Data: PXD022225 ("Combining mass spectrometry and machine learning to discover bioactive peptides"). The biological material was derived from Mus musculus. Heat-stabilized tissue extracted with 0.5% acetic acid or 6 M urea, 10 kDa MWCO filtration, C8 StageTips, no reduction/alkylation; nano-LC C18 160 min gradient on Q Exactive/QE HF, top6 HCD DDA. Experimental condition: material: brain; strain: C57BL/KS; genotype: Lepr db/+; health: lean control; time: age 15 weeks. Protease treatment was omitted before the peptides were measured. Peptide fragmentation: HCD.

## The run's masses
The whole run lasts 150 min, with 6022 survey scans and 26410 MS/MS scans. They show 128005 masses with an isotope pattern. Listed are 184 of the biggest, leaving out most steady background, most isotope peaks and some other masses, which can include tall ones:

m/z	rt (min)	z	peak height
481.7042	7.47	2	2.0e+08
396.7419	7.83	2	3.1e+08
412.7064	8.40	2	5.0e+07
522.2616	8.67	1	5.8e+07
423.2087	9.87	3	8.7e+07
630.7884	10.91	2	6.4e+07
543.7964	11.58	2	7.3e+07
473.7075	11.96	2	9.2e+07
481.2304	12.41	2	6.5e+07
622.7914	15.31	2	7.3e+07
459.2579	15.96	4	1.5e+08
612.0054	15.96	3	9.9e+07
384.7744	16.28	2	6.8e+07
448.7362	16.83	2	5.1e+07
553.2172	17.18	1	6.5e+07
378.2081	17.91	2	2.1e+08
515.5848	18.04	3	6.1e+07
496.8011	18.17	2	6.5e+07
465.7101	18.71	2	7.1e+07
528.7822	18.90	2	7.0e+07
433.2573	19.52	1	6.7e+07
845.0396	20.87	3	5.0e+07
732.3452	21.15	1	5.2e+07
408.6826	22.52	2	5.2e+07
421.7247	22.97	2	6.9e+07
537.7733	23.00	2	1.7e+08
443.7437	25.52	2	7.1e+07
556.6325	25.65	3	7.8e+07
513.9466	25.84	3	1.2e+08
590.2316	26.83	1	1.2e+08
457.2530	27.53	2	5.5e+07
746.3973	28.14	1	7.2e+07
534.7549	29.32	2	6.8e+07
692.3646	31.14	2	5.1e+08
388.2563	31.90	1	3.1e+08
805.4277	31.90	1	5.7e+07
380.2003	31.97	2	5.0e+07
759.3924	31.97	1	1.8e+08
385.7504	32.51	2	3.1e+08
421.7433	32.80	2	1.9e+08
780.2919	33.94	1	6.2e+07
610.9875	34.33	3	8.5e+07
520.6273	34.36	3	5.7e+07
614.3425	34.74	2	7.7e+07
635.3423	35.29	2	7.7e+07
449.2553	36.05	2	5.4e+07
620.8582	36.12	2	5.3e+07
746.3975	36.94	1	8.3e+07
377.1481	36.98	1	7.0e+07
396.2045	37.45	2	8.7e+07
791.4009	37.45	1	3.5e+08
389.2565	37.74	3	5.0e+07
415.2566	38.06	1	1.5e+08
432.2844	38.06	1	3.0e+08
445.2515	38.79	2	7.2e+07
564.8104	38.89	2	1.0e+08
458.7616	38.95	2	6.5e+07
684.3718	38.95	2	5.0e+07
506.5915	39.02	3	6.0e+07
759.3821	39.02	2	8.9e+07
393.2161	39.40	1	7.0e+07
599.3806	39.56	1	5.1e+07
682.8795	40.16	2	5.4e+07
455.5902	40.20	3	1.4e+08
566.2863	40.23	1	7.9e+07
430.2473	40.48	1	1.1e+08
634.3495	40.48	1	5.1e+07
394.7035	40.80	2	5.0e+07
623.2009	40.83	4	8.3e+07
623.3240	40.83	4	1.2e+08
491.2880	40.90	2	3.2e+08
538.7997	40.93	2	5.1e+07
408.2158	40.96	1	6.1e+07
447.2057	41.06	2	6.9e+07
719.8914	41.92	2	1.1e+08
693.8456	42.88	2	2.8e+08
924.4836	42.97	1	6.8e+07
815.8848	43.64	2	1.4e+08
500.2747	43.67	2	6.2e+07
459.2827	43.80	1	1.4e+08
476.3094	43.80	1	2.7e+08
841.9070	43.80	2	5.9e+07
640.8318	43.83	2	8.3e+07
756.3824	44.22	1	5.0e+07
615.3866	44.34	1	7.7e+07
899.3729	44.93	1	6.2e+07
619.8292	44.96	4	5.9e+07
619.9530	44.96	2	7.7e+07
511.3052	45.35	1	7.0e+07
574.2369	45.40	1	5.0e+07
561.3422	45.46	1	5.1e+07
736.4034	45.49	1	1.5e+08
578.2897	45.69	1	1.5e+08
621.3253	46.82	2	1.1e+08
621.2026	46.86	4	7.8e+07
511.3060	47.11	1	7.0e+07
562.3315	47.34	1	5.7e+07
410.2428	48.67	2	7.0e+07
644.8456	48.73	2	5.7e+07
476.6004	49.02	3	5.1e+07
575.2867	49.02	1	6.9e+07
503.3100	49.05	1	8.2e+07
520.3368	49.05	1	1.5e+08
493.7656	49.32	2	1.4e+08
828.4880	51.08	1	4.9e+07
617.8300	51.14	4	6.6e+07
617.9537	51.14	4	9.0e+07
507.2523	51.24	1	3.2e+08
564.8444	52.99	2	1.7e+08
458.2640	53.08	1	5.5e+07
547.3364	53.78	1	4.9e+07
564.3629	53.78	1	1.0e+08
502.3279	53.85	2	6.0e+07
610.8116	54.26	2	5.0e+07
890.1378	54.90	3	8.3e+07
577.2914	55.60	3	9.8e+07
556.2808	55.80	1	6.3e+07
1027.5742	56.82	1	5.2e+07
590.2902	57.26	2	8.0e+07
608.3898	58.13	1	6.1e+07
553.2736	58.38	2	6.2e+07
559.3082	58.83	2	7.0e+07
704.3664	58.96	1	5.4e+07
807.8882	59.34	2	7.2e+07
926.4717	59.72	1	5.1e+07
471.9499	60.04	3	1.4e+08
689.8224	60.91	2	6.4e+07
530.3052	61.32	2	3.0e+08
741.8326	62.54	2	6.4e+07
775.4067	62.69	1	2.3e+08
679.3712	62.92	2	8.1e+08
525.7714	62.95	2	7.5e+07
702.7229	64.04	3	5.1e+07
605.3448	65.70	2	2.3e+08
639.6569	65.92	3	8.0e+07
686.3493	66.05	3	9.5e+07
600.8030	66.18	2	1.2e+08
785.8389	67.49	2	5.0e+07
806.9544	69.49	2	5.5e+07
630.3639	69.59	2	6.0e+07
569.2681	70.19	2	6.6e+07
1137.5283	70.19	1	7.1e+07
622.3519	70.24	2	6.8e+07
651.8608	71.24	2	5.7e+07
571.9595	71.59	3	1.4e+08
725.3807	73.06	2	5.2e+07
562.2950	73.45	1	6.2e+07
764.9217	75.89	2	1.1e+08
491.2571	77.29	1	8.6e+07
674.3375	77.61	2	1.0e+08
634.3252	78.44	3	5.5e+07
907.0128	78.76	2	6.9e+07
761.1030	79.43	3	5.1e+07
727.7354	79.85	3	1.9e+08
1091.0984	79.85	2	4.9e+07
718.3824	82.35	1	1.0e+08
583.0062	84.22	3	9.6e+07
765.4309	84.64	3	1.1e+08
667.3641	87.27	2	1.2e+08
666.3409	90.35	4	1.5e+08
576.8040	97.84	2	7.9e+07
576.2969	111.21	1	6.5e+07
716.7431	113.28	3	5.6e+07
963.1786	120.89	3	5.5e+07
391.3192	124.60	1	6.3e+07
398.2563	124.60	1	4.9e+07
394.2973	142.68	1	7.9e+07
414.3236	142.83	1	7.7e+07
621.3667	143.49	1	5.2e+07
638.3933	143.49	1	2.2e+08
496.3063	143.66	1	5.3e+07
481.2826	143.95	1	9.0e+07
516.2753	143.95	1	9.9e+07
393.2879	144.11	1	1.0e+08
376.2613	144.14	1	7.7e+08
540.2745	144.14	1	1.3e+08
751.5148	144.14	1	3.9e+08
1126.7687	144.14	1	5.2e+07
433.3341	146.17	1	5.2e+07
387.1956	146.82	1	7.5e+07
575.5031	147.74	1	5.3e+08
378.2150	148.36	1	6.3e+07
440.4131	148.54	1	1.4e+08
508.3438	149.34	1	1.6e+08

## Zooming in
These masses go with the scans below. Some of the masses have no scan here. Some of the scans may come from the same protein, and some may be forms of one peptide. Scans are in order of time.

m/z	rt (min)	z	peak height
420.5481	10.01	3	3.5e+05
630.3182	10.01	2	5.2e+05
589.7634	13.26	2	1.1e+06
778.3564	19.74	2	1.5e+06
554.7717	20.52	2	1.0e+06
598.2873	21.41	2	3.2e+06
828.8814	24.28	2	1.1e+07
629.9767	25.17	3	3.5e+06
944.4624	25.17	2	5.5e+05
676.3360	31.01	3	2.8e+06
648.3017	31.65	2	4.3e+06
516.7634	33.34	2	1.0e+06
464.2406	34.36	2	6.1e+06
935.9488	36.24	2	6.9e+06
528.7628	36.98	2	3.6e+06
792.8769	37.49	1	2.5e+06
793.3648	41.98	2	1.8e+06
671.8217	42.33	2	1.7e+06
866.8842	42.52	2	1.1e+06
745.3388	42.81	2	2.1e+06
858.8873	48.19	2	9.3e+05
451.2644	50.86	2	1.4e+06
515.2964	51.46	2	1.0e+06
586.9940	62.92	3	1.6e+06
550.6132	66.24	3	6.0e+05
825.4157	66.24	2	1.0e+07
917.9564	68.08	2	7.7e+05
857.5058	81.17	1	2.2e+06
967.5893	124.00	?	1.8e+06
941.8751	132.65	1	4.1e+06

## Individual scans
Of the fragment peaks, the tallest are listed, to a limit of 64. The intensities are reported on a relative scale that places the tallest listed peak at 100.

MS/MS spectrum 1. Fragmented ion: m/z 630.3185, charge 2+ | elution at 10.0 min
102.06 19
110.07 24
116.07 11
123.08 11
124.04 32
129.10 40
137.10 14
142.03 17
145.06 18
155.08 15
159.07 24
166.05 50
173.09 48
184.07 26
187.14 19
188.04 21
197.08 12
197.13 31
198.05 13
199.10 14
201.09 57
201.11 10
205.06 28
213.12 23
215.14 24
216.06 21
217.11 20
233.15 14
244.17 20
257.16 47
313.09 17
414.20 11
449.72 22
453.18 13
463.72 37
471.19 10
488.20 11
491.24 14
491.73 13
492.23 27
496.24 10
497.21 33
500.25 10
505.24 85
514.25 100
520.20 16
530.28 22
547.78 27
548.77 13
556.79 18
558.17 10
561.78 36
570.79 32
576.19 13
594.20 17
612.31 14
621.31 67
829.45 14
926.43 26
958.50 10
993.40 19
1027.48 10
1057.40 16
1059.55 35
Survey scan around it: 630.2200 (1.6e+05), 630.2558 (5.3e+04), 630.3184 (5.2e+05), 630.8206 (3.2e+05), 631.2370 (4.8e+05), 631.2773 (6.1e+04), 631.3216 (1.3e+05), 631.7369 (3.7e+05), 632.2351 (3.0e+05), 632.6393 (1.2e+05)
Annotated peaks:
- 233.15: y2
- 829.45: y7
- 958.50: y8
- 1059.55: y9
- 530.28: y9++
- 201.09: b2
- 926.43: b8
- 463.72: b8++
- 1027.48: b9
- 514.25: b9++
- 570.79: b10++
- 102.06: y1-H2O
- 215.14: y2-H2O
- 505.24: b9-H2O++
- 561.78: b10-H2O++
- 173.09: a2
- 621.31: precursor-H2O++
- 110.07: imm. H
Top candidate: AETETRTHTLT (secure)
Protein: Neurosecretory protein VGF (Vgf, Q0VGU4)

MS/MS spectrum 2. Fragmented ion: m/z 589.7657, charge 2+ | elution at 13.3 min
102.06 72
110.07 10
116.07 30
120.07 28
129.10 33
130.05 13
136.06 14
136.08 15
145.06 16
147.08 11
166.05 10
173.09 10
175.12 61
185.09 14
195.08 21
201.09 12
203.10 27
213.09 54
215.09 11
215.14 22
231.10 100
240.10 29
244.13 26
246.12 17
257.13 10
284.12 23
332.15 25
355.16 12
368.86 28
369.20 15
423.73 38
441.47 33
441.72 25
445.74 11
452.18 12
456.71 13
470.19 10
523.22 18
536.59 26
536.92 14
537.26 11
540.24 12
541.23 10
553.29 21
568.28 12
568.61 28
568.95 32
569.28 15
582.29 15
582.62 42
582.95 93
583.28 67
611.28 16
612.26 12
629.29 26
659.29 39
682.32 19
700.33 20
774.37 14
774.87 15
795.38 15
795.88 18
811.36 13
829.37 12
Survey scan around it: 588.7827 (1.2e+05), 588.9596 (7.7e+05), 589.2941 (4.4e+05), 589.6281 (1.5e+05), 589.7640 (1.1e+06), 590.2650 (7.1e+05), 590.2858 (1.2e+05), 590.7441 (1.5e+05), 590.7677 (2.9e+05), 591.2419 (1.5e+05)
Annotated peaks:
- 120.07: y1
- 257.13: b2
- 629.29: b6
- 700.33: b7
- 829.37: b8
- 102.06: y1-H2O
- 231.10: y2-H2O
- 332.15: y3-H2O
- 240.10: b2-NH3
- 470.19: b4-NH3
- 540.24: b5-H2O
- 541.23: b5-NH3
- 611.28: b6-H2O
- 612.26: b6-NH3
- 682.32: b7-H2O
- 811.36: b8-H2O
- 244.13: int. TAA
Top candidate: QQETAAAETET (secure)
Protein: Neurosecretory protein VGF (Vgf, Q0VGU4)

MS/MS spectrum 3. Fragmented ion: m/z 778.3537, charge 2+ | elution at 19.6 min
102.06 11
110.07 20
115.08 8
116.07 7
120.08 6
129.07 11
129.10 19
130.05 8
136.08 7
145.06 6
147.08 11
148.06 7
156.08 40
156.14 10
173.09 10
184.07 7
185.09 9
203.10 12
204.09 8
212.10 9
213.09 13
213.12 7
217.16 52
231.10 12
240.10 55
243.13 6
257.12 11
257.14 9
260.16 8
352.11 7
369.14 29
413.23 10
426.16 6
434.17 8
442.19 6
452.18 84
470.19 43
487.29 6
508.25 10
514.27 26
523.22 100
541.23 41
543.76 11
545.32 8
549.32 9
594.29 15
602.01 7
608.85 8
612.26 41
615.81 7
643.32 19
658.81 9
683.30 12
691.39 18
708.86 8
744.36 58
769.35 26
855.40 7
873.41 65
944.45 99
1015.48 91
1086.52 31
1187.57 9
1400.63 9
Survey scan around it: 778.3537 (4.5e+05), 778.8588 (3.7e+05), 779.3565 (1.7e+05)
Annotated peaks:
- 156.08: y1
- 257.12: y2
- 413.23: y3
- 514.27: y4
- 643.32: y5
- 744.36: y6
- 873.41: y7
- 944.45: y8
- 1015.48: y9
- 508.25: y9++
- 1086.52: y10
- 543.76: y10++
- 1187.57: y11
- 594.29: y11++
- 658.81: y12++
- 240.10: b2
- 369.14: b3
- 470.19: b4
- 541.23: b5
- 612.26: b6
- 683.30: b7
- 1400.63: b13
- 855.40: y7-H2O
- 352.11: b3-NH3
- 452.18: b4-H2O
- 523.22: b5-H2O
- 212.10: a2
- 442.19: a4
- 769.35: precursor-H2O++
- 173.09: int. TA
- 203.10: int. ET-CO
- 213.09: int. ET-H2O
- 231.10: int. ET
- 102.06: imm. E
- 110.07: imm. H
Top candidate: [Gln->pyro-Glu]-QQETAAAETETRTH (probable)
Protein: Neurosecretory protein VGF (Vgf, Q0VGU4)

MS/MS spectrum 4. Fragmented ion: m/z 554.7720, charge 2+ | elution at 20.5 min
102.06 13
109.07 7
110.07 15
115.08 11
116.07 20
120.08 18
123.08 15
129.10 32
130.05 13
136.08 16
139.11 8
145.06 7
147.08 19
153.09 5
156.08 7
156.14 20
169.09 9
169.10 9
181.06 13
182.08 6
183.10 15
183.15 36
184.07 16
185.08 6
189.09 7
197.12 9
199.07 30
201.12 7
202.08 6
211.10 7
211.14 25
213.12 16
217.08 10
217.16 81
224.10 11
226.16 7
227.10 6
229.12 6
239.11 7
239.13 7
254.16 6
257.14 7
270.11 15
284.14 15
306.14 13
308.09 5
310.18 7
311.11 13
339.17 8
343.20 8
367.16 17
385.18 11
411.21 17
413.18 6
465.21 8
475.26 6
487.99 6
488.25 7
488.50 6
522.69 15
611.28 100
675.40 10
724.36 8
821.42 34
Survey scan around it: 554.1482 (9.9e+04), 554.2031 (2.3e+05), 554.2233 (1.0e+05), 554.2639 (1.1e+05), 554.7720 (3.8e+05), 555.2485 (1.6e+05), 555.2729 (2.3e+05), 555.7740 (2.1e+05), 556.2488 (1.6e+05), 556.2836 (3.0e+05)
Annotated peaks:
- 147.08: y1
- 284.14: y2
- 385.18: y3
- 611.28: y5
- 306.14: y5++
- 821.42: y7
- 411.21: y7++
- 217.08: b2
- 130.05: y1-NH3
- 199.07: b2-H2O
- 270.11: b3-H2O
- 367.16: b4-H2O
- 102.06: a1
- 189.09: a2
- 465.21: int. PETH
- 110.07: imm. H
Top candidate: ESAPLPETHQ (secure)
Protein: Neurosecretory protein VGF (Vgf, Q0VGU4)

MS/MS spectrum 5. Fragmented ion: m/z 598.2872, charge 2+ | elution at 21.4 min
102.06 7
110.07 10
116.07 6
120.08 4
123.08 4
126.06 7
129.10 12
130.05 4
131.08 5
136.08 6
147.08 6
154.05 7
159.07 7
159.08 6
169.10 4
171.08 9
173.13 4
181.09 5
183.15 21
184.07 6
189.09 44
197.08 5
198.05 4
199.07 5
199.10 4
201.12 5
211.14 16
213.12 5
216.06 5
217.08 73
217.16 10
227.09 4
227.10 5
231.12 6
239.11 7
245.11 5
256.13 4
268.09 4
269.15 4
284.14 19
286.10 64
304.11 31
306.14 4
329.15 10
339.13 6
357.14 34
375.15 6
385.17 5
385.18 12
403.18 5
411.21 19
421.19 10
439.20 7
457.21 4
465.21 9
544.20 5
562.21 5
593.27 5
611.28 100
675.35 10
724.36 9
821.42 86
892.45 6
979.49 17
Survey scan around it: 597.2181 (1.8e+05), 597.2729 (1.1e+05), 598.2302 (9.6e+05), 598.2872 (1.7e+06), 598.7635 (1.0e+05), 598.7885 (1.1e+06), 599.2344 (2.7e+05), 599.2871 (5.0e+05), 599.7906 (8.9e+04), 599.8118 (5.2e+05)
Relative to scan 4, this peptide measures about 87.03 Da heavier. Shared peaks include that scan's y1, y2, y3, y5, y5++, y7 and y7++. Shifted by that mass: that scan's b2 to 304.11 (b3 here).
Annotated peaks:
- 147.08: y1
- 284.14: y2
- 385.18: y3
- 611.28: y5
- 306.14: y5++
- 724.36: y6
- 821.42: y7
- 411.21: y7++
- 892.45: y8
- 979.49: y9
- 217.08: b2
- 304.11: b3
- 375.15: b4
- 130.05: y1-NH3
- 593.27: y5-H2O
- 199.07: b2-H2O
- 286.10: b3-H2O
- 357.14: b4-H2O
- 189.09: a2
- 131.08: int. SA-CO
- 159.08: int. SA
- 169.10: int. AP
- 183.15: int. PL-CO
- 211.14: int. PL
- 227.10: int. PE
- 239.11: int. TH
- 256.13: int. SAP
- 465.21: int. PETH
- 675.35: int. PLPETH
- 102.06: imm. E
- 110.07: imm. H
Top candidate: SESAPLPETHQ (secure)
Protein: Neurosecretory protein VGF (Vgf, Q0VGU4)

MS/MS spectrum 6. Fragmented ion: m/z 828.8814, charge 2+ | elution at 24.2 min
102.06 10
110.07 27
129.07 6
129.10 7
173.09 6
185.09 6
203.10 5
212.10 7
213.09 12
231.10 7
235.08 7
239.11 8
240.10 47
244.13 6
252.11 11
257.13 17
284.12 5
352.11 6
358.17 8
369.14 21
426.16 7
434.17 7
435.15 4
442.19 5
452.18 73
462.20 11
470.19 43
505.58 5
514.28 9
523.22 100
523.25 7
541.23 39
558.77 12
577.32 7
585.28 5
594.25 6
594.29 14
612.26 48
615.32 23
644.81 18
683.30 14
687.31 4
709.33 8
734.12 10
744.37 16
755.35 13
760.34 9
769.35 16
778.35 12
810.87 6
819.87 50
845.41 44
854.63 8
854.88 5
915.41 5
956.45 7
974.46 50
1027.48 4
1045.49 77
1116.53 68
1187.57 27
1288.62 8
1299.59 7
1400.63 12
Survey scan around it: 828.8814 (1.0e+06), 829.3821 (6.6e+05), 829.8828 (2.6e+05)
Compared with scan 3, the neutral mass is about 101.06 Da heavier. Shared peaks include that scan's b2, b3, b4, b5, b6, b7 and b13. Moved by the same mass: scan 3's y1 to 257.13 (y2 here), y2 to 358.17 (y3 here), y3 to 514.28 (y4 here), y4 to 615.32 (y5 here), y5 to 744.37 (y6 here).
Annotated peaks:
- 257.13: y2
- 358.17: y3
- 514.28: y4
- 615.32: y5
- 744.37: y6
- 845.41: y7
- 974.46: y8
- 1045.49: y9
- 523.25: y9++
- 1116.53: y10
- 558.77: y10++
- 1187.57: y11
- 594.29: y11++
- 1288.62: y12
- 644.81: y12++
- 709.33: y13++
- 240.10: b2
- 369.14: b3
- 470.19: b4
- 541.23: b5
- 612.26: b6
- 683.30: b7
- 1299.59: b12
- 1400.63: b13
- 769.35: b14++
- 102.06: y1-H2O
- 239.11: y2-H2O
- 956.45: y8-H2O
- 1027.48: y9-H2O
- 585.28: y11-H2O++
- 352.11: b3-NH3
- 452.18: b4-H2O
- 523.22: b5-H2O
- 594.25: b6-H2O
- 760.34: b14-H2O++
- 212.10: a2
- 442.19: a4
- 819.87: precursor-H2O++
- 173.09: int. TA
- 203.10: int. ET-CO
- 213.09: int. ET-H2O
- 231.10: int. ET
- 244.13: int. TAA
- 110.07: imm. H
Top candidate: [Gln->pyro-Glu]-QQETAAAETETRTHT (secure)
Protein: Neurosecretory protein VGF (Vgf, Q0VGU4)

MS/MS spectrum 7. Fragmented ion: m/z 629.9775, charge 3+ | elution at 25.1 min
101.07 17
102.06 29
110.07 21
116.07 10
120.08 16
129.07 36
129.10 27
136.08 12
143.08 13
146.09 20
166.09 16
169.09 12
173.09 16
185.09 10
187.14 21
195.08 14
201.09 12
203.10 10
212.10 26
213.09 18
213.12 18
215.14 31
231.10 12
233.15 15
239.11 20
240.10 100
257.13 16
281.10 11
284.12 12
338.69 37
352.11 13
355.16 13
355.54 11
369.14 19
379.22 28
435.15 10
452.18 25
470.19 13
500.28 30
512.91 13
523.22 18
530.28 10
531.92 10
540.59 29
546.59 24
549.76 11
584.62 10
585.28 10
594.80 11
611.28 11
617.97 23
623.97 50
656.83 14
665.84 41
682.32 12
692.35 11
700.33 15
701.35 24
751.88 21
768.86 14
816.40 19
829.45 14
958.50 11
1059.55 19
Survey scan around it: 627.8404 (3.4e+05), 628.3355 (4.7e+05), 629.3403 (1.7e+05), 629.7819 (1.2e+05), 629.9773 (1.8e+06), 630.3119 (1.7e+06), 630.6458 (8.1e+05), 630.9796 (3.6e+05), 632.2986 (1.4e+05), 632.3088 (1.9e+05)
Relative to scan 1, the neutral mass is about 628.29 Da heavier. Shared peaks include that scan's y2, y7, y8, y9 and y9++.
Annotated peaks:
- 233.15: y2
- 829.45: y7
- 958.50: y8
- 1059.55: y9
- 530.28: y9++
- 594.80: y10++
- 665.84: y12++
- 701.35: y13++
- 751.88: y14++
- 816.40: y15++
- 257.13: b2
- 700.33: b7
- 102.06: y1-H2O
- 215.14: y2-H2O
- 656.83: y12-H2O++
- 692.35: y13-H2O++
- 239.11: b2-H2O
- 240.10: b2-NH3
- 369.14: b3-NH3
- 470.19: b4-NH3
- 611.28: b6-H2O
- 682.32: b7-H2O
- 768.86: b14-H2O++
- 101.07: a1
- 623.97: precursor-H2O+++
- 143.08: int. AA
- 173.09: int. TA
- 201.09: int. AE
- 203.10: int. ET-CO
- 213.09: int. ET-H2O
- 231.10: int. ET
- 110.07: imm. H
Top candidate: QQETAAAETETRTHTLT (secure)
Protein: Neurosecretory protein VGF (Vgf, Q0VGU4)

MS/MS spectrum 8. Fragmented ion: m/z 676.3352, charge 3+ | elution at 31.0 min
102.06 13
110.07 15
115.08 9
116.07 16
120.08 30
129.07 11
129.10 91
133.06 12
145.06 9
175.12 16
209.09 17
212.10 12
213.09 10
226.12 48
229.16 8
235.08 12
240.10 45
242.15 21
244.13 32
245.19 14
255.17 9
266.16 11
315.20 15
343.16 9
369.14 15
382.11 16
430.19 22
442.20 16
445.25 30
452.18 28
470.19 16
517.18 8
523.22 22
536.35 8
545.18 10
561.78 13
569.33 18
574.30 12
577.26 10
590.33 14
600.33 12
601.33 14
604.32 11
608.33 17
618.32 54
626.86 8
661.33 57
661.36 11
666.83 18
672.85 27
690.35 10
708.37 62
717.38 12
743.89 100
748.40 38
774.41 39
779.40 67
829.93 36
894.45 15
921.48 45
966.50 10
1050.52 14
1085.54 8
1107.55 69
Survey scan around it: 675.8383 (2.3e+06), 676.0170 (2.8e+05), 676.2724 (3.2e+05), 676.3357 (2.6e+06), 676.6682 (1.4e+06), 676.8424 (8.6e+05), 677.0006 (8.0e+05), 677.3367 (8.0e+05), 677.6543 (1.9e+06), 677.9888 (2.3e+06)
Against scan 6, this peptide measures about 370.24 Da heavier. Shared peaks include that scan's b2, b3 and b4. Shifted by that mass, divided by the ion's charge: scan 6's y9++ to 708.37 (y12++ here), y10++ to 743.89 (y13++ here), y11++ to 779.40 (y14++ here), y12++ to 829.93 (y15++ here), y13++ to 894.45 (y16++ here).
Annotated peaks:
- 175.12: y1
- 608.33: y10++
- 672.85: y11++
- 708.37: y12++
- 743.89: y13++
- 779.40: y14++
- 829.93: y15++
- 894.45: y16++
- 240.10: b2
- 369.14: b3
- 470.19: b4
- 452.18: b4-H2O
- 523.22: b5-H2O
- 212.10: a2
- 226.12: int. TAA-H2O
- 244.13: int. TAA
- 343.16: int. AAAE
- 430.19: int. QETA
- 102.06: imm. E
- 110.07: imm. H
Top candidate: [Gln->pyro-Glu]-QQETAAAETETRTHTLTR (probable)
Protein: Neurosecretory protein VGF (Vgf, Q0VGU4)

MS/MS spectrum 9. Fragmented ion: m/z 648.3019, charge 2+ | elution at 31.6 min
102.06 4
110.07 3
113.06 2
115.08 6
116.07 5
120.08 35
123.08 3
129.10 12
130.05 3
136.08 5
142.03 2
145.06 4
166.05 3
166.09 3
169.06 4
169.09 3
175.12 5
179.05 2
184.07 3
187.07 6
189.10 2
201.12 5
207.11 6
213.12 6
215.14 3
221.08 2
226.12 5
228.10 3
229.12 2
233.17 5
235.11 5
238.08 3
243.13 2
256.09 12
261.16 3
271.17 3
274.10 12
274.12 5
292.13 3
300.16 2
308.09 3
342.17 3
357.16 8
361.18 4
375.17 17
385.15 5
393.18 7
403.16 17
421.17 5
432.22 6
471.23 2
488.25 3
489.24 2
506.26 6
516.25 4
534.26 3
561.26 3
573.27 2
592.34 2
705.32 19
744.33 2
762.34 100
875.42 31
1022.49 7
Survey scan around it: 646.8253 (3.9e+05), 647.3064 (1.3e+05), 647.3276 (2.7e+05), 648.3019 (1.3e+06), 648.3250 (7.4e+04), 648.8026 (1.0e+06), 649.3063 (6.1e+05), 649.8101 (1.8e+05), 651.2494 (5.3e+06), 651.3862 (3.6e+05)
Annotated peaks:
- 175.12: y1
- 361.18: y3
- 432.22: y4
- 561.26: y5
- 705.32: y7
- 762.34: y8
- 875.42: y9
- 1022.49: y10
- 187.07: b2
- 274.10: b3
- 421.17: b4
- 534.26: b5
- 744.33: y8-H2O
- 169.06: b2-H2O
- 256.09: b3-H2O
- 403.16: b4-H2O
- 516.25: b5-H2O
- 573.27: b6-H2O
- 102.06: a1
- 393.18: a4
- 506.26: a5
- 145.06: int. GS
- 207.11: int. SF-CO
- 233.17: int. FL-CO
- 235.11: int. SF
- 261.16: int. FL
- 274.12: int. GSF-H2O
- 292.13: int. GSF
- 120.08: imm. F
Top candidate: EGSFLGGSEAGER (secure)
Protein: Neurosecretory protein VGF (Vgf, Q0VGU4)

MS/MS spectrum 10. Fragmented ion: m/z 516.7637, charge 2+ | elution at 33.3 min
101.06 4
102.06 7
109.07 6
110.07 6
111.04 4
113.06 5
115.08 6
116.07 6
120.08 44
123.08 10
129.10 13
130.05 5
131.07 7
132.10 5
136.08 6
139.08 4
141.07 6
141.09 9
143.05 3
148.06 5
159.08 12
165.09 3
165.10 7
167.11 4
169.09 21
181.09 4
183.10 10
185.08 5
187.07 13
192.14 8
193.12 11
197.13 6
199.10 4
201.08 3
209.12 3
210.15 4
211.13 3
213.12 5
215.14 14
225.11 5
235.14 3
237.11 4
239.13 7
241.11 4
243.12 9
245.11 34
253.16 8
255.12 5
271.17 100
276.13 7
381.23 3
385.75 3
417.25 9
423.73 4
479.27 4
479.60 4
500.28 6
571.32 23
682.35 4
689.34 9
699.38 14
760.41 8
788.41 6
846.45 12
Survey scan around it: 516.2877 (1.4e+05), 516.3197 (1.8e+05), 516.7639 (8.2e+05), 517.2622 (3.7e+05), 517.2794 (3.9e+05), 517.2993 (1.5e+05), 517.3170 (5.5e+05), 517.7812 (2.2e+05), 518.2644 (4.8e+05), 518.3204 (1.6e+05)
Annotated peaks:
- 148.06: y1
- 245.11: y2
- 500.28: y4
- 571.32: y5
- 699.38: y6
- 846.45: y7
- 423.73: y7++
- 187.07: b2
- 689.34: b6
- 788.41: b7
- 130.05: y1-H2O
- 682.35: y6-NH3
- 159.08: a2
- 760.41: a7
- 102.06: imm. E
- 120.08: imm. F
Top candidate: GEFQARVPE (secure)
Protein: Neurosecretory protein VGF (Vgf, Q0VGU4)

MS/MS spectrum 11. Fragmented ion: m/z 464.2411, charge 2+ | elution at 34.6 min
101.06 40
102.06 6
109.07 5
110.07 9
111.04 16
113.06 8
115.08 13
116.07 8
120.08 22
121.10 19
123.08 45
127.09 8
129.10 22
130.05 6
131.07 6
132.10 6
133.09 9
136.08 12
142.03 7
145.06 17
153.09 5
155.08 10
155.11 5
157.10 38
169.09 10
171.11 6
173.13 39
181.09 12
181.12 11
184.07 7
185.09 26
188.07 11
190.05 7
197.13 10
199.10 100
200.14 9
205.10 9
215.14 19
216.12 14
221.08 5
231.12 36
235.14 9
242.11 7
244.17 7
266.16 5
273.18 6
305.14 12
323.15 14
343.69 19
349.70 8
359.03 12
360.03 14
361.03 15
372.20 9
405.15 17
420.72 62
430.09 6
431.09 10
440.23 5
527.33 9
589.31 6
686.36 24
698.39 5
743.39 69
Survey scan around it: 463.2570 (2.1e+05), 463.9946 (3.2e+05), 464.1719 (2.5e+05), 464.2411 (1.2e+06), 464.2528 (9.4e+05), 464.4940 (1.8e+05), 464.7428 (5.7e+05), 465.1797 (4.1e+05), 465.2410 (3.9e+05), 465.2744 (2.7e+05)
Annotated peaks:
- 205.10: y1
- 589.31: y4
- 686.36: y5
- 343.69: y5++
- 743.39: y6
- 372.20: y6++
- 420.72: y7++
- 185.09: b2
- 242.11: b3
- 157.10: a2
- 440.23: int. GPER
- 102.06: imm. E
Top candidate: SPGPERVW (secure)
Protein: Neurosecretory protein VGF (Vgf, Q0VGU4)

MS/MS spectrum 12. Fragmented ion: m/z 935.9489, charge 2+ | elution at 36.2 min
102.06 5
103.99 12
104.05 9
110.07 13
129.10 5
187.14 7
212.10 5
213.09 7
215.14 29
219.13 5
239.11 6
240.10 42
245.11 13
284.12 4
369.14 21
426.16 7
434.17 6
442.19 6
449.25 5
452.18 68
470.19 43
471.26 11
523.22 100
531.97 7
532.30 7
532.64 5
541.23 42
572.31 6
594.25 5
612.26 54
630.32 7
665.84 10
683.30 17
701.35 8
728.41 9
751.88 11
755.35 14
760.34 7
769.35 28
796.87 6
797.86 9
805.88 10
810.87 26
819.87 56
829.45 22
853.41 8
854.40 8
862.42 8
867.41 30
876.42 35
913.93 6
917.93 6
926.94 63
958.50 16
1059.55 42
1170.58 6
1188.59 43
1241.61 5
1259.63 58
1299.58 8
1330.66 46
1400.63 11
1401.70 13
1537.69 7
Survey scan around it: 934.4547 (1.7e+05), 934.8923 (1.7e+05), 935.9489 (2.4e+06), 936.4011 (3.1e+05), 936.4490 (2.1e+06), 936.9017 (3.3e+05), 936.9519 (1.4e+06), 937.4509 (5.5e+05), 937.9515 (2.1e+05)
Compared with scan 7, the neutral mass is about 17.03 Da lighter. Shared peaks include that scan's y7, y8, y9, y12++, y13++ and y14++. Shifted by that mass: scan 7's b2 to 240.10, b7 to 683.30.
Annotated peaks:
- 471.26: y4
- 572.31: y5
- 728.41: y6
- 829.45: y7
- 958.50: y8
- 1059.55: y9
- 1188.59: y10
- 1259.63: y11
- 630.32: y11++
- 1330.66: y12
- 665.84: y12++
- 1401.70: y13
- 701.35: y13++
- 751.88: y14++
- 240.10: b2
- 369.14: b3
- 470.19: b4
- 541.23: b5
- 612.26: b6
- 683.30: b7
- 1299.58: b12
- 1400.63: b13
- 1537.69: b14
- 769.35: b14++
- 819.87: b15++
- 876.42: b16++
- 102.06: y1-H2O
- 215.14: y2-H2O
- 1170.58: y10-H2O
- 1241.61: y11-H2O
- 452.18: b4-H2O
- 523.22: b5-H2O
- 594.25: b6-H2O
- 760.34: b14-H2O++
- 810.87: b15-H2O++
- 867.41: b16-H2O++
- 212.10: a2
- 442.19: a4
- 926.94: precursor-H2O++
- 239.11: int. TH
- 110.07: imm. H
Top candidate: [Gln->pyro-Glu]-QQETAAAETETRTHTLT (secure)
Protein: Neurosecretory protein VGF (Vgf, Q0VGU4)

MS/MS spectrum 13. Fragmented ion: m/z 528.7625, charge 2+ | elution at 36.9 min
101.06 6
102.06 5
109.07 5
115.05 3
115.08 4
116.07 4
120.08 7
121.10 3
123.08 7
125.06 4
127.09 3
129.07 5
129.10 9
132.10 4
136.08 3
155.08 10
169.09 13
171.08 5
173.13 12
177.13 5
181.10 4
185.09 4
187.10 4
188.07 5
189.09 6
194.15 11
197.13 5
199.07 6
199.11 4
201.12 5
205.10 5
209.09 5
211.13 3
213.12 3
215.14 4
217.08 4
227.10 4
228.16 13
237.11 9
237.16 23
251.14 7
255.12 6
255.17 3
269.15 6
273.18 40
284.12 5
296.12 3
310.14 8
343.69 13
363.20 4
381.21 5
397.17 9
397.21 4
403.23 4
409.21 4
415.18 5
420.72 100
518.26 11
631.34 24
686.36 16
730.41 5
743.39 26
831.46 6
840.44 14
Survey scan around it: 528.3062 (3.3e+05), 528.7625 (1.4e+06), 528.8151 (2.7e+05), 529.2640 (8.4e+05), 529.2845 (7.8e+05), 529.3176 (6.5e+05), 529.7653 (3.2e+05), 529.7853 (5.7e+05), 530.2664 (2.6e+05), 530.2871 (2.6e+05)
Relative to scan 11, this peptide measures about 129.04 Da heavier. Recurring here: scan 11's y1, y5, y5++, y6 and y7++.
Annotated peaks:
- 205.10: y1
- 686.36: y5
- 343.69: y5++
- 743.39: y6
- 840.44: y7
- 420.72: y7++
- 217.08: b2
- 199.07: b2-H2O
- 296.12: b3-H2O
- 102.06: a1
- 189.09: a2
- 284.12: int. GPE
Top candidate: ESPGPERVW (secure)
Protein: Neurosecretory protein VGF (Vgf, Q0VGU4)

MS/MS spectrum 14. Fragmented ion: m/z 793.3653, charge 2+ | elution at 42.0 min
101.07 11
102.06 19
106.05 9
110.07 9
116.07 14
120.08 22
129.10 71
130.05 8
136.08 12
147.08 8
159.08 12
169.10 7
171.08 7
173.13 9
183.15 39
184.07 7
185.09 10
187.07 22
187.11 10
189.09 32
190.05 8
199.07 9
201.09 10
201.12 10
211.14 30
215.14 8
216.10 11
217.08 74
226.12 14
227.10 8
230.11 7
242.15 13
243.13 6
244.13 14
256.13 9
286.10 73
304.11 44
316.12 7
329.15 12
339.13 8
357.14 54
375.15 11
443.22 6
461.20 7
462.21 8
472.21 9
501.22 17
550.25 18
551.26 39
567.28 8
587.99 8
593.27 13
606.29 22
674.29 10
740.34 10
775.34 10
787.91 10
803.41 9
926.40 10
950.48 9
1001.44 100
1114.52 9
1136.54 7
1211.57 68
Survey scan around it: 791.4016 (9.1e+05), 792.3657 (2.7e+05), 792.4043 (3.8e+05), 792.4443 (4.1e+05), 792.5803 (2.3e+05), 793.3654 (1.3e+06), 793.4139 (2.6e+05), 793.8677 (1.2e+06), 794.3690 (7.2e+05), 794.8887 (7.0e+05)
Compared with scan 5, the neutral mass is about 390.16 Da heavier. The peaks in common include scan 5's b2, b3 and b4. Moved by the same mass, divided by the ion's charge: that scan's y2 to 674.29 (y6 here), y3 to 775.34 (y7 here), y5 to 1001.44 (y9 here), y5++ to 501.22 (y9++ here), y6 to 1114.52 (y10 here).
Annotated peaks:
- 674.29: y6
- 775.34: y7
- 1001.44: y9
- 501.22: y9++
- 1114.52: y10
- 1211.57: y11
- 606.29: y11++
- 217.08: b2
- 304.11: b3
- 375.15: b4
- 472.21: b5
- 187.07: y2-H2O
- 199.07: b2-H2O
- 286.10: b3-H2O
- 357.14: b4-H2O
- 567.28: b6-H2O
- 189.09: a2
- 159.08: int. SA
- 169.10: int. AP
- 183.15: int. PL-CO
- 211.14: int. PL
- 227.10: int. PE
- 256.13: int. SAP
- 593.27: int. PETHQ
- 740.34: int. PETHQF
- 101.07: imm. Q
- 102.06: imm. E
- 110.07: imm. H
- 120.08: imm. F
Top candidate: SESAPLPETHQFGEG (secure)
Protein: Neurosecretory protein VGF (Vgf, Q0VGU4)

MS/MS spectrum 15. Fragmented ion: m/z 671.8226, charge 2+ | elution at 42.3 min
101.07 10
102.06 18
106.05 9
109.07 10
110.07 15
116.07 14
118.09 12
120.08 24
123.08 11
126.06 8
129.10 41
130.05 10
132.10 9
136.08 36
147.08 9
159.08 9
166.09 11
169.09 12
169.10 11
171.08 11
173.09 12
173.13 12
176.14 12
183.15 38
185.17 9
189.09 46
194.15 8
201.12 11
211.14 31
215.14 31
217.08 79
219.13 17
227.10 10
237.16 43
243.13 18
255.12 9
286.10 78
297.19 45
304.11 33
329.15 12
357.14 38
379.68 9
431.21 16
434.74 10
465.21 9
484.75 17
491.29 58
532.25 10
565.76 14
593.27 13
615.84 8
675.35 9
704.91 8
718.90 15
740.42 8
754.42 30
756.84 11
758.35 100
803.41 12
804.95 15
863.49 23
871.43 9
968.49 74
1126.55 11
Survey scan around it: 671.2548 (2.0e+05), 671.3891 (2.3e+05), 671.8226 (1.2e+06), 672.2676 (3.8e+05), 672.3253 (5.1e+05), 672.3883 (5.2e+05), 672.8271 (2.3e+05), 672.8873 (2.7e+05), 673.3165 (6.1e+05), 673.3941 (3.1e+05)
Relative to scan 5, the neutral mass is about 147.07 Da heavier. Shared peaks include scan 5's b2 and b3. Moved by the same mass, divided by the ion's charge: scan 5's y2 to 431.21 (y3 here), y3 to 532.25 (y4 here), y5 to 758.35 (y6 here), y5++ to 379.68 (y6++ here), y6 to 871.43 (y7 here).
Annotated peaks:
- 166.09: y1
- 431.21: y3
- 532.25: y4
- 758.35: y6
- 379.68: y6++
- 871.43: y7
- 968.49: y8
- 484.75: y8++
- 1126.55: y10
- 217.08: b2
- 304.11: b3
- 286.10: b3-H2O
- 357.14: b4-H2O
- 189.09: a2
- 159.08: int. SA
- 169.10: int. AP
- 183.15: int. PL-CO
- 211.14: int. PL
- 227.10: int. PE
- 465.21: int. PETH
- 593.27: int. PETHQ
- 675.35: int. PLPETH
- 101.07: imm. Q
- 102.06: imm. E
- 110.07: imm. H
- 120.08: imm. F
Top candidate: SESAPLPETHQF (secure)
Protein: Neurosecretory protein VGF (Vgf, Q0VGU4)

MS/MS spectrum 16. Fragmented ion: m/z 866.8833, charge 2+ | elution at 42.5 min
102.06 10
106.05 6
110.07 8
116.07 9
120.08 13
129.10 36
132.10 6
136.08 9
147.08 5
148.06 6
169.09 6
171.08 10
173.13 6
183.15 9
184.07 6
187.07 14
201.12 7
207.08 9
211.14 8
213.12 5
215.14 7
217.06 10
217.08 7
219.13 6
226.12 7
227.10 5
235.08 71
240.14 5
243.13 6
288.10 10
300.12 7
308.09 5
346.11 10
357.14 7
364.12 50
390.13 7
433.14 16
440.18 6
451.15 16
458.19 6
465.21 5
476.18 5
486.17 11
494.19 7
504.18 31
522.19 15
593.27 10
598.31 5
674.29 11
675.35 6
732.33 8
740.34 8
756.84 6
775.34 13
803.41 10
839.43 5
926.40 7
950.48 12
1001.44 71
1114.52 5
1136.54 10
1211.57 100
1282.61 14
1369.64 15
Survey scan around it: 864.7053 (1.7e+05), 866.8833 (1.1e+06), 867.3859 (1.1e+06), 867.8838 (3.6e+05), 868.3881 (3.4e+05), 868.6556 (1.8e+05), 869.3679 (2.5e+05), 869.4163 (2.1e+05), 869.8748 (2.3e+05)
Relative to scan 14, the neutral mass is about 147.04 Da heavier. Recurring here: that scan's y6, y7, y9, y10 and y11. Moved by the same mass: that scan's b2 to 364.12 (b3 here), b3 to 451.15 (b4 here), b4 to 522.19 (b5 here).
Annotated peaks:
- 674.29: y6
- 775.34: y7
- 1001.44: y9
- 1114.52: y10
- 1211.57: y11
- 1282.61: y12
- 1369.64: y13
- 235.08: b2
- 364.12: b3
- 451.15: b4
- 522.19: b5
- 732.33: b7
- 187.07: y2-H2O
- 171.08: b2-CH4SO
- 217.06: b2-H2O
- 300.12: b3-CH4SO
- 346.11: b3-H2O
- 433.14: b4-H2O
- 458.19: b5-CH4SO
- 504.18: b5-H2O
- 207.08: a2
- 494.19: a5
- 183.15: int. PL-CO
- 211.14: int. PL
- 217.08: int. SE
- 227.10: int. PE
- 465.21: int. PETH
- 593.27: int. PETHQ
- 675.35: int. PLPETH
- 740.34: int. PETHQF
- 102.06: imm. E
- 110.07: imm. H
- 120.08: imm. F
Top candidate: M[Oxidation]SESAPLPETHQFGEG (secure)
Protein: Neurosecretory protein VGF (Vgf, Q0VGU4)

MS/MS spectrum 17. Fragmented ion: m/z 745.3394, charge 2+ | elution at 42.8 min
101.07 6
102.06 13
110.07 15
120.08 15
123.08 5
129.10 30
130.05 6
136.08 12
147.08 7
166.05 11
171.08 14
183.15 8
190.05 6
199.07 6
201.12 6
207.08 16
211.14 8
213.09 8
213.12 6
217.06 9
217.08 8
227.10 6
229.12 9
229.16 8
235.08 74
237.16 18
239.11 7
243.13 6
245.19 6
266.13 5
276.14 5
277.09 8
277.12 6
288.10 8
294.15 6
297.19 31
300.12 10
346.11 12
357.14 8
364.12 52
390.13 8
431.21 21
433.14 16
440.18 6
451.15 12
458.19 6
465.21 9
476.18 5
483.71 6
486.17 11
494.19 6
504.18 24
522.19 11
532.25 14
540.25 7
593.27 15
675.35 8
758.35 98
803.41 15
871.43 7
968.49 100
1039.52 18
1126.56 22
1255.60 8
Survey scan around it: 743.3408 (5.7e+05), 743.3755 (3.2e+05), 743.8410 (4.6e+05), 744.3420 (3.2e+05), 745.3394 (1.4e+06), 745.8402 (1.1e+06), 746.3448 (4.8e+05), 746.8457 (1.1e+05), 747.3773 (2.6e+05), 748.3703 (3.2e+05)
Compared with scan 16, this peptide measures about 243.09 Da lighter. Shared peaks include scan 16's b2, b3, b4 and b5. Shifted by that mass: that scan's y6 to 431.21 (y3 here), y7 to 532.25 (y4 here), y9 to 758.35 (y6 here), y10 to 871.43 (y7 here), y11 to 968.49 (y8 here).
Annotated peaks:
- 294.15: y2
- 431.21: y3
- 532.25: y4
- 758.35: y6
- 871.43: y7
- 968.49: y8
- 1039.52: y9
- 1126.56: y10
- 1255.60: y11
- 235.08: b2
- 364.12: b3
- 451.15: b4
- 522.19: b5
- 276.14: y2-H2O
- 277.12: y2-NH3
- 171.08: b2-CH4SO
- 217.06: b2-H2O
- 300.12: b3-CH4SO
- 346.11: b3-H2O
- 433.14: b4-H2O
- 458.19: b5-CH4SO
- 504.18: b5-H2O
- 207.08: a2
- 494.19: a5
- 183.15: int. PL-CO
- 199.07: int. SE-H2O
- 211.14: int. PL
- 217.08: int. SE
- 227.10: int. PE
- 239.11: int. TH
- 266.13: int. HQ
- 465.21: int. PETH
- 593.27: int. PETHQ
- 675.35: int. PLPETH
- 101.07: imm. Q
- 102.06: imm. E
- 110.07: imm. H
- 120.08: imm. F
Top candidate: M[Oxidation]SESAPLPETHQF (secure)
Protein: Neurosecretory protein VGF (Vgf, Q0VGU4)

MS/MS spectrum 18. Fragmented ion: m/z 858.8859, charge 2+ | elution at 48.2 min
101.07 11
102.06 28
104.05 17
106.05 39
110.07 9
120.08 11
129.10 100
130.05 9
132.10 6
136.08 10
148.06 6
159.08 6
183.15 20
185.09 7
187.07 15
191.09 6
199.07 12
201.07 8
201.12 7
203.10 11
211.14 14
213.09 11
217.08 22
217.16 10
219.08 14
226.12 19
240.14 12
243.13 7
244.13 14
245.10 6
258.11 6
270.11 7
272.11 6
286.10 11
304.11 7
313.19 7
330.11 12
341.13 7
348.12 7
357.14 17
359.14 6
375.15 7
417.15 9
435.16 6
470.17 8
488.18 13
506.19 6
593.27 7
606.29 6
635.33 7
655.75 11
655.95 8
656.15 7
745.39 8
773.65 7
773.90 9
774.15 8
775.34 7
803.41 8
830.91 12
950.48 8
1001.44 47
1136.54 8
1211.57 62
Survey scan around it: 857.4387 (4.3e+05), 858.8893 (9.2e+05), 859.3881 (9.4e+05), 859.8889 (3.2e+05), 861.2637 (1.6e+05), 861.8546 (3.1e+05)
Compared with scan 16, the neutral mass is about 15.99 Da lighter. The peaks in common include scan 16's y7, y9 and y11. Moved by the same mass: scan 16's b2 to 219.08, b3 to 348.12, b4 to 435.16, b5 to 506.19.
Annotated peaks:
- 775.34: y7
- 1001.44: y9
- 1211.57: y11
- 606.29: y11++
- 219.08: b2
- 348.12: b3
- 435.16: b4
- 506.19: b5
- 187.07: y2-H2O
- 201.07: b2-H2O
- 330.11: b3-H2O
- 417.15: b4-H2O
- 488.18: b5-H2O
- 191.09: a2
- 286.10: int. SES-H2O
- 304.11: int. SES
- 375.15: int. SESA
- 593.27: int. PETHQ
- 101.07: imm. Q
- 102.06: imm. E
- 104.05: imm. M
- 110.07: imm. H
- 120.08: imm. F
Top candidate: MSESAPLPETHQFGEG (probable)
Protein: Neurosecretory protein VGF (Vgf, Q0VGU4)

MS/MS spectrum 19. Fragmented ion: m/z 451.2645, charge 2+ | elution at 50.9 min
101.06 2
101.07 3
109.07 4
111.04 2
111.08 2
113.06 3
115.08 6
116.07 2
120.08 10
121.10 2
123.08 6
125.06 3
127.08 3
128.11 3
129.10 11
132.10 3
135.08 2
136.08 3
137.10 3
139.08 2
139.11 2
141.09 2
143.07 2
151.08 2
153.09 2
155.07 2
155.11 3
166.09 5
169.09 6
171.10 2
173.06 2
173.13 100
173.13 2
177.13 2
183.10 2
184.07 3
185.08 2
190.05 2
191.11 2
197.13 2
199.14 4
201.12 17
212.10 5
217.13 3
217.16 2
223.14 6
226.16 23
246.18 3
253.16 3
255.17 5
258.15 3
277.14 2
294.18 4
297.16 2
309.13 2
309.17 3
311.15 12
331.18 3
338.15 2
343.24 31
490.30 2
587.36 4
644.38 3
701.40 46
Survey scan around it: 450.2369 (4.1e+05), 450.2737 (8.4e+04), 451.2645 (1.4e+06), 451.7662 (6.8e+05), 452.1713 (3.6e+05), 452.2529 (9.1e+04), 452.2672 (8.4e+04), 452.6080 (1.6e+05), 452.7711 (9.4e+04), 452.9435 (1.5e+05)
Annotated peaks:
- 246.18: y2
- 343.24: y3
- 490.30: y4
- 587.36: y5
- 294.18: y5++
- 644.38: y6
- 701.40: y7
- 201.12: b2
- 258.15: b3
- 297.16: b4-H2O
- 173.13: a2
- 212.10: int. GGP
- 226.16: int. PK
- 120.08: imm. F
Top candidate: SLGGPFPKV (secure)
Protein: Neurosecretory protein VGF (Vgf, Q0VGU4)

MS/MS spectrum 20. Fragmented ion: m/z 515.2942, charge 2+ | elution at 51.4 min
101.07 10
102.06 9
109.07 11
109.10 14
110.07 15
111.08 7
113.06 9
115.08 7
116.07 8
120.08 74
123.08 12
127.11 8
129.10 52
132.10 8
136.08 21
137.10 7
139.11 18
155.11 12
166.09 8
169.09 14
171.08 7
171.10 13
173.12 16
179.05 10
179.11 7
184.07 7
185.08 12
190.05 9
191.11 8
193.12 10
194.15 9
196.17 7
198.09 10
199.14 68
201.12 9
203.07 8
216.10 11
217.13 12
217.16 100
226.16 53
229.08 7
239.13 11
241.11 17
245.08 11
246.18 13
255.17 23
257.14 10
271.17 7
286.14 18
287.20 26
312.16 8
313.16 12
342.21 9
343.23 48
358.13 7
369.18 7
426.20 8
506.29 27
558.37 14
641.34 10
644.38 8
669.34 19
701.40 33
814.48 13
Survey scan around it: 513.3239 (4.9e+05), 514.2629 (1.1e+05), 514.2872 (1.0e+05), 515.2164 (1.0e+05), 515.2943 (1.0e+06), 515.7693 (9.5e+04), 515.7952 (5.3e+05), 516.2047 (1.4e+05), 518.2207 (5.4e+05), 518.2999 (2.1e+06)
Compared with scan 19, this peptide measures about 128.06 Da heavier. Shared peaks include that scan's y2, y3, y6 and y7.
Annotated peaks:
- 246.18: y2
- 343.23: y3
- 644.38: y6
- 701.40: y7
- 814.48: y8
- 216.10: b2
- 198.09: b2-H2O
- 312.16: b3-NH3
- 369.18: b4-NH3
- 426.20: b5-NH3
- 669.34: b7-H2O
- 101.07: a1
- 506.29: precursor-H2O++
- 120.08: imm. F
Top candidate: QSLGGPFPKV (secure)
Protein: Neurosecretory protein VGF (Vgf, Q0VGU4)

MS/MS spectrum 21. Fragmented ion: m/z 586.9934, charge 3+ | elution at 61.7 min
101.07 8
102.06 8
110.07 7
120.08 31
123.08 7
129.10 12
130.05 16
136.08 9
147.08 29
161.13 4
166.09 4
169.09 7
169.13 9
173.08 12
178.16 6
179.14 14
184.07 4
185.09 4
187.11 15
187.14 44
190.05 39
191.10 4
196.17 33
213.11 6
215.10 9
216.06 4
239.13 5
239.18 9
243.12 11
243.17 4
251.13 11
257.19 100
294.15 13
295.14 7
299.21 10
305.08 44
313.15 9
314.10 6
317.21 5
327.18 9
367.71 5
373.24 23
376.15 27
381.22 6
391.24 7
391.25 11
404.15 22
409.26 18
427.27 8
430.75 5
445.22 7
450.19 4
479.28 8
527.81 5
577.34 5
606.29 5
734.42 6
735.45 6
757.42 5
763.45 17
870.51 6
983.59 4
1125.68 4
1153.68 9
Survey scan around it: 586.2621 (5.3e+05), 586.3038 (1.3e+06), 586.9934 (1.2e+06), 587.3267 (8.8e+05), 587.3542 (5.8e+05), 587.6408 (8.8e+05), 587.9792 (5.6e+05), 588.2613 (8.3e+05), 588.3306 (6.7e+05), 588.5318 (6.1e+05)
Annotated peaks:
- 147.08: y1
- 294.15: y2
- 606.29: y5
- 763.45: b7
- 430.75: b8++
- 479.28: b9++
- 527.81: b10++
- 1153.68: b11
- 577.34: b11++
- 130.05: y1-NH3
- 169.13: a2
- 735.45: a7
- 1125.68: a11
- 101.07: imm. Q
- 102.06: imm. E
- 120.08: imm. F
Top candidate: VPERAPLPPPVPSQFQ (probable)
Protein: Neurosecretory protein VGF (Vgf, Q0VGU4)

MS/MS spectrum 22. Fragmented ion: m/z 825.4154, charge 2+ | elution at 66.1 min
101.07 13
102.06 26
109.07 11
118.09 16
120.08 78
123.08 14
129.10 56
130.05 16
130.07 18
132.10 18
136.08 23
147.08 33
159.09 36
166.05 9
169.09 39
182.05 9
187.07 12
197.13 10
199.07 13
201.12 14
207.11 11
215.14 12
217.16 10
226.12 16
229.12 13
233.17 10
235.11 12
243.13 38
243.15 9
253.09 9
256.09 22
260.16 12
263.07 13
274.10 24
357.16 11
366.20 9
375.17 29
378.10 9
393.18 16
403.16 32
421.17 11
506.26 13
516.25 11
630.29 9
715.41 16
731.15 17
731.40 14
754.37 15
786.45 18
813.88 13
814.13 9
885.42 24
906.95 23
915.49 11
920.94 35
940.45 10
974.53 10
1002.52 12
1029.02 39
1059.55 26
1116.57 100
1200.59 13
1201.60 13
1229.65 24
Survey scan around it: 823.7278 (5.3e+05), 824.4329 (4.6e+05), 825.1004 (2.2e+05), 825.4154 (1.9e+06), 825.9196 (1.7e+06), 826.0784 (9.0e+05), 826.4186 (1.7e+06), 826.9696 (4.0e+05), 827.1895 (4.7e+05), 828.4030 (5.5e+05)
Against scan 9, this peptide measures about 354.23 Da heavier. The peaks in common include scan 9's b2, b3 and b4. Shifted by that mass: scan 9's y3 to 715.41 (y6 here), y4 to 786.45 (y7 here), y5 to 915.49 (y8 here), y7 to 1059.55 (y10 here), y8 to 1116.57 (y11 here).
Annotated peaks:
- 147.08: y1
- 260.16: y2
- 715.41: y6
- 786.45: y7
- 915.49: y8
- 1002.52: y9
- 1059.55: y10
- 1116.57: y11
- 1229.65: y12
- 187.07: b2
- 274.10: b3
- 421.17: b4
- 130.05: y1-NH3
- 243.13: y2-NH3
- 256.09: b3-H2O
- 403.16: b4-H2O
- 516.25: b5-H2O
- 630.29: b7-H2O
- 102.06: a1
- 393.18: a4
- 207.11: int. SF-CO
- 235.11: int. SF
- 101.07: imm. Q
- 120.08: imm. F
Top candidate: EGSFLGGSEAGERLLQ (secure)
Protein: Neurosecretory protein VGF (Vgf, Q0VGU4)

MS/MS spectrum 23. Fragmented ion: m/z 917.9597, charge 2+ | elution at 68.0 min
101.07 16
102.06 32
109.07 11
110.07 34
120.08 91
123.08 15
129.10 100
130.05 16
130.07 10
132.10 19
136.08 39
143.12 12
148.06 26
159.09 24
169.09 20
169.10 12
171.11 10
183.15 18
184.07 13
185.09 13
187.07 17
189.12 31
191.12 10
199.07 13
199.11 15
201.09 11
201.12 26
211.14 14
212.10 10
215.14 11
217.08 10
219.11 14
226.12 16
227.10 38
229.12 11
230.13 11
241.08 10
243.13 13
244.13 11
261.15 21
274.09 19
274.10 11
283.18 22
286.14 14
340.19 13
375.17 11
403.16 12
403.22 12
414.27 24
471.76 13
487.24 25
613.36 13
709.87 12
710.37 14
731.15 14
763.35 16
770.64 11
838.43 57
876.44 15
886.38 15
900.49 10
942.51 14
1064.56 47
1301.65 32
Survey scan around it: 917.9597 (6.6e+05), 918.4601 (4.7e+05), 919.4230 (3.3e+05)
Annotated peaks: no assignments
Top candidate: no peptide assigned

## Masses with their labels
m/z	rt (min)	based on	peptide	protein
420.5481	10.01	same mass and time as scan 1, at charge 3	AETETRTHTLT	Vgf
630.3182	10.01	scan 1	AETETRTHTLT	Vgf
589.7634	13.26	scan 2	QQETAAAETET	Vgf
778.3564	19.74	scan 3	[Gln->pyro-Glu]-QQETAAAETETRTH	Vgf
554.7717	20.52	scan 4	ESAPLPETHQ	Vgf
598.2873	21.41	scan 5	SESAPLPETHQ	Vgf
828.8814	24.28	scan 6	[Gln->pyro-Glu]-QQETAAAETETRTHT	Vgf
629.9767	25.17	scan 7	QQETAAAETETRTHTLT	Vgf
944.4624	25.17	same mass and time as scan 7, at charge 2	QQETAAAETETRTHTLT	Vgf
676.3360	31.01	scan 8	[Gln->pyro-Glu]-QQETAAAETETRTHTLTR	Vgf
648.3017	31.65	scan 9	EGSFLGGSEAGER	Vgf
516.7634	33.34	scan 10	GEFQARVPE	Vgf
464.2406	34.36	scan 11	SPGPERVW	Vgf
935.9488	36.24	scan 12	[Gln->pyro-Glu]-QQETAAAETETRTHTLT	Vgf
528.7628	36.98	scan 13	ESPGPERVW	Vgf
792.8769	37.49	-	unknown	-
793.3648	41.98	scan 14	SESAPLPETHQFGEG	Vgf
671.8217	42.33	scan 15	SESAPLPETHQF	Vgf
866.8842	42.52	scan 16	M[Oxidation]SESAPLPETHQFGEG	Vgf
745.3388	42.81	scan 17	M[Oxidation]SESAPLPETHQF	Vgf
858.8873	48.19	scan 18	MSESAPLPETHQFGEG	Vgf
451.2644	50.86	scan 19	SLGGPFPKV	Vgf
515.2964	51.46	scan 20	QSLGGPFPKV	Vgf
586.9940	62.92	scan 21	VPERAPLPPPVPSQFQ	Vgf
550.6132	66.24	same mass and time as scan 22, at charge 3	EGSFLGGSEAGERLLQ	Vgf
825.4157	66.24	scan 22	EGSFLGGSEAGERLLQ	Vgf
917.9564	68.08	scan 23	unknown	-
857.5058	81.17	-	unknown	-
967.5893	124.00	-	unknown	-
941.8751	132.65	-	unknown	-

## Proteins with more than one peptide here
- Scans 1, 2, 3, 4, 5, 6, 7, 8, 9, 10, 11, 12, 13, 14, 15, 16, 17, 18, 19, 20, 21 and 22: 20 peptides of Neurosecretory protein VGF (Vgf, Q0VGU4). These scans cover residues 180-197, 201-209, 214-235, 238-253, 273-282 and 286-301 of its 617 residues.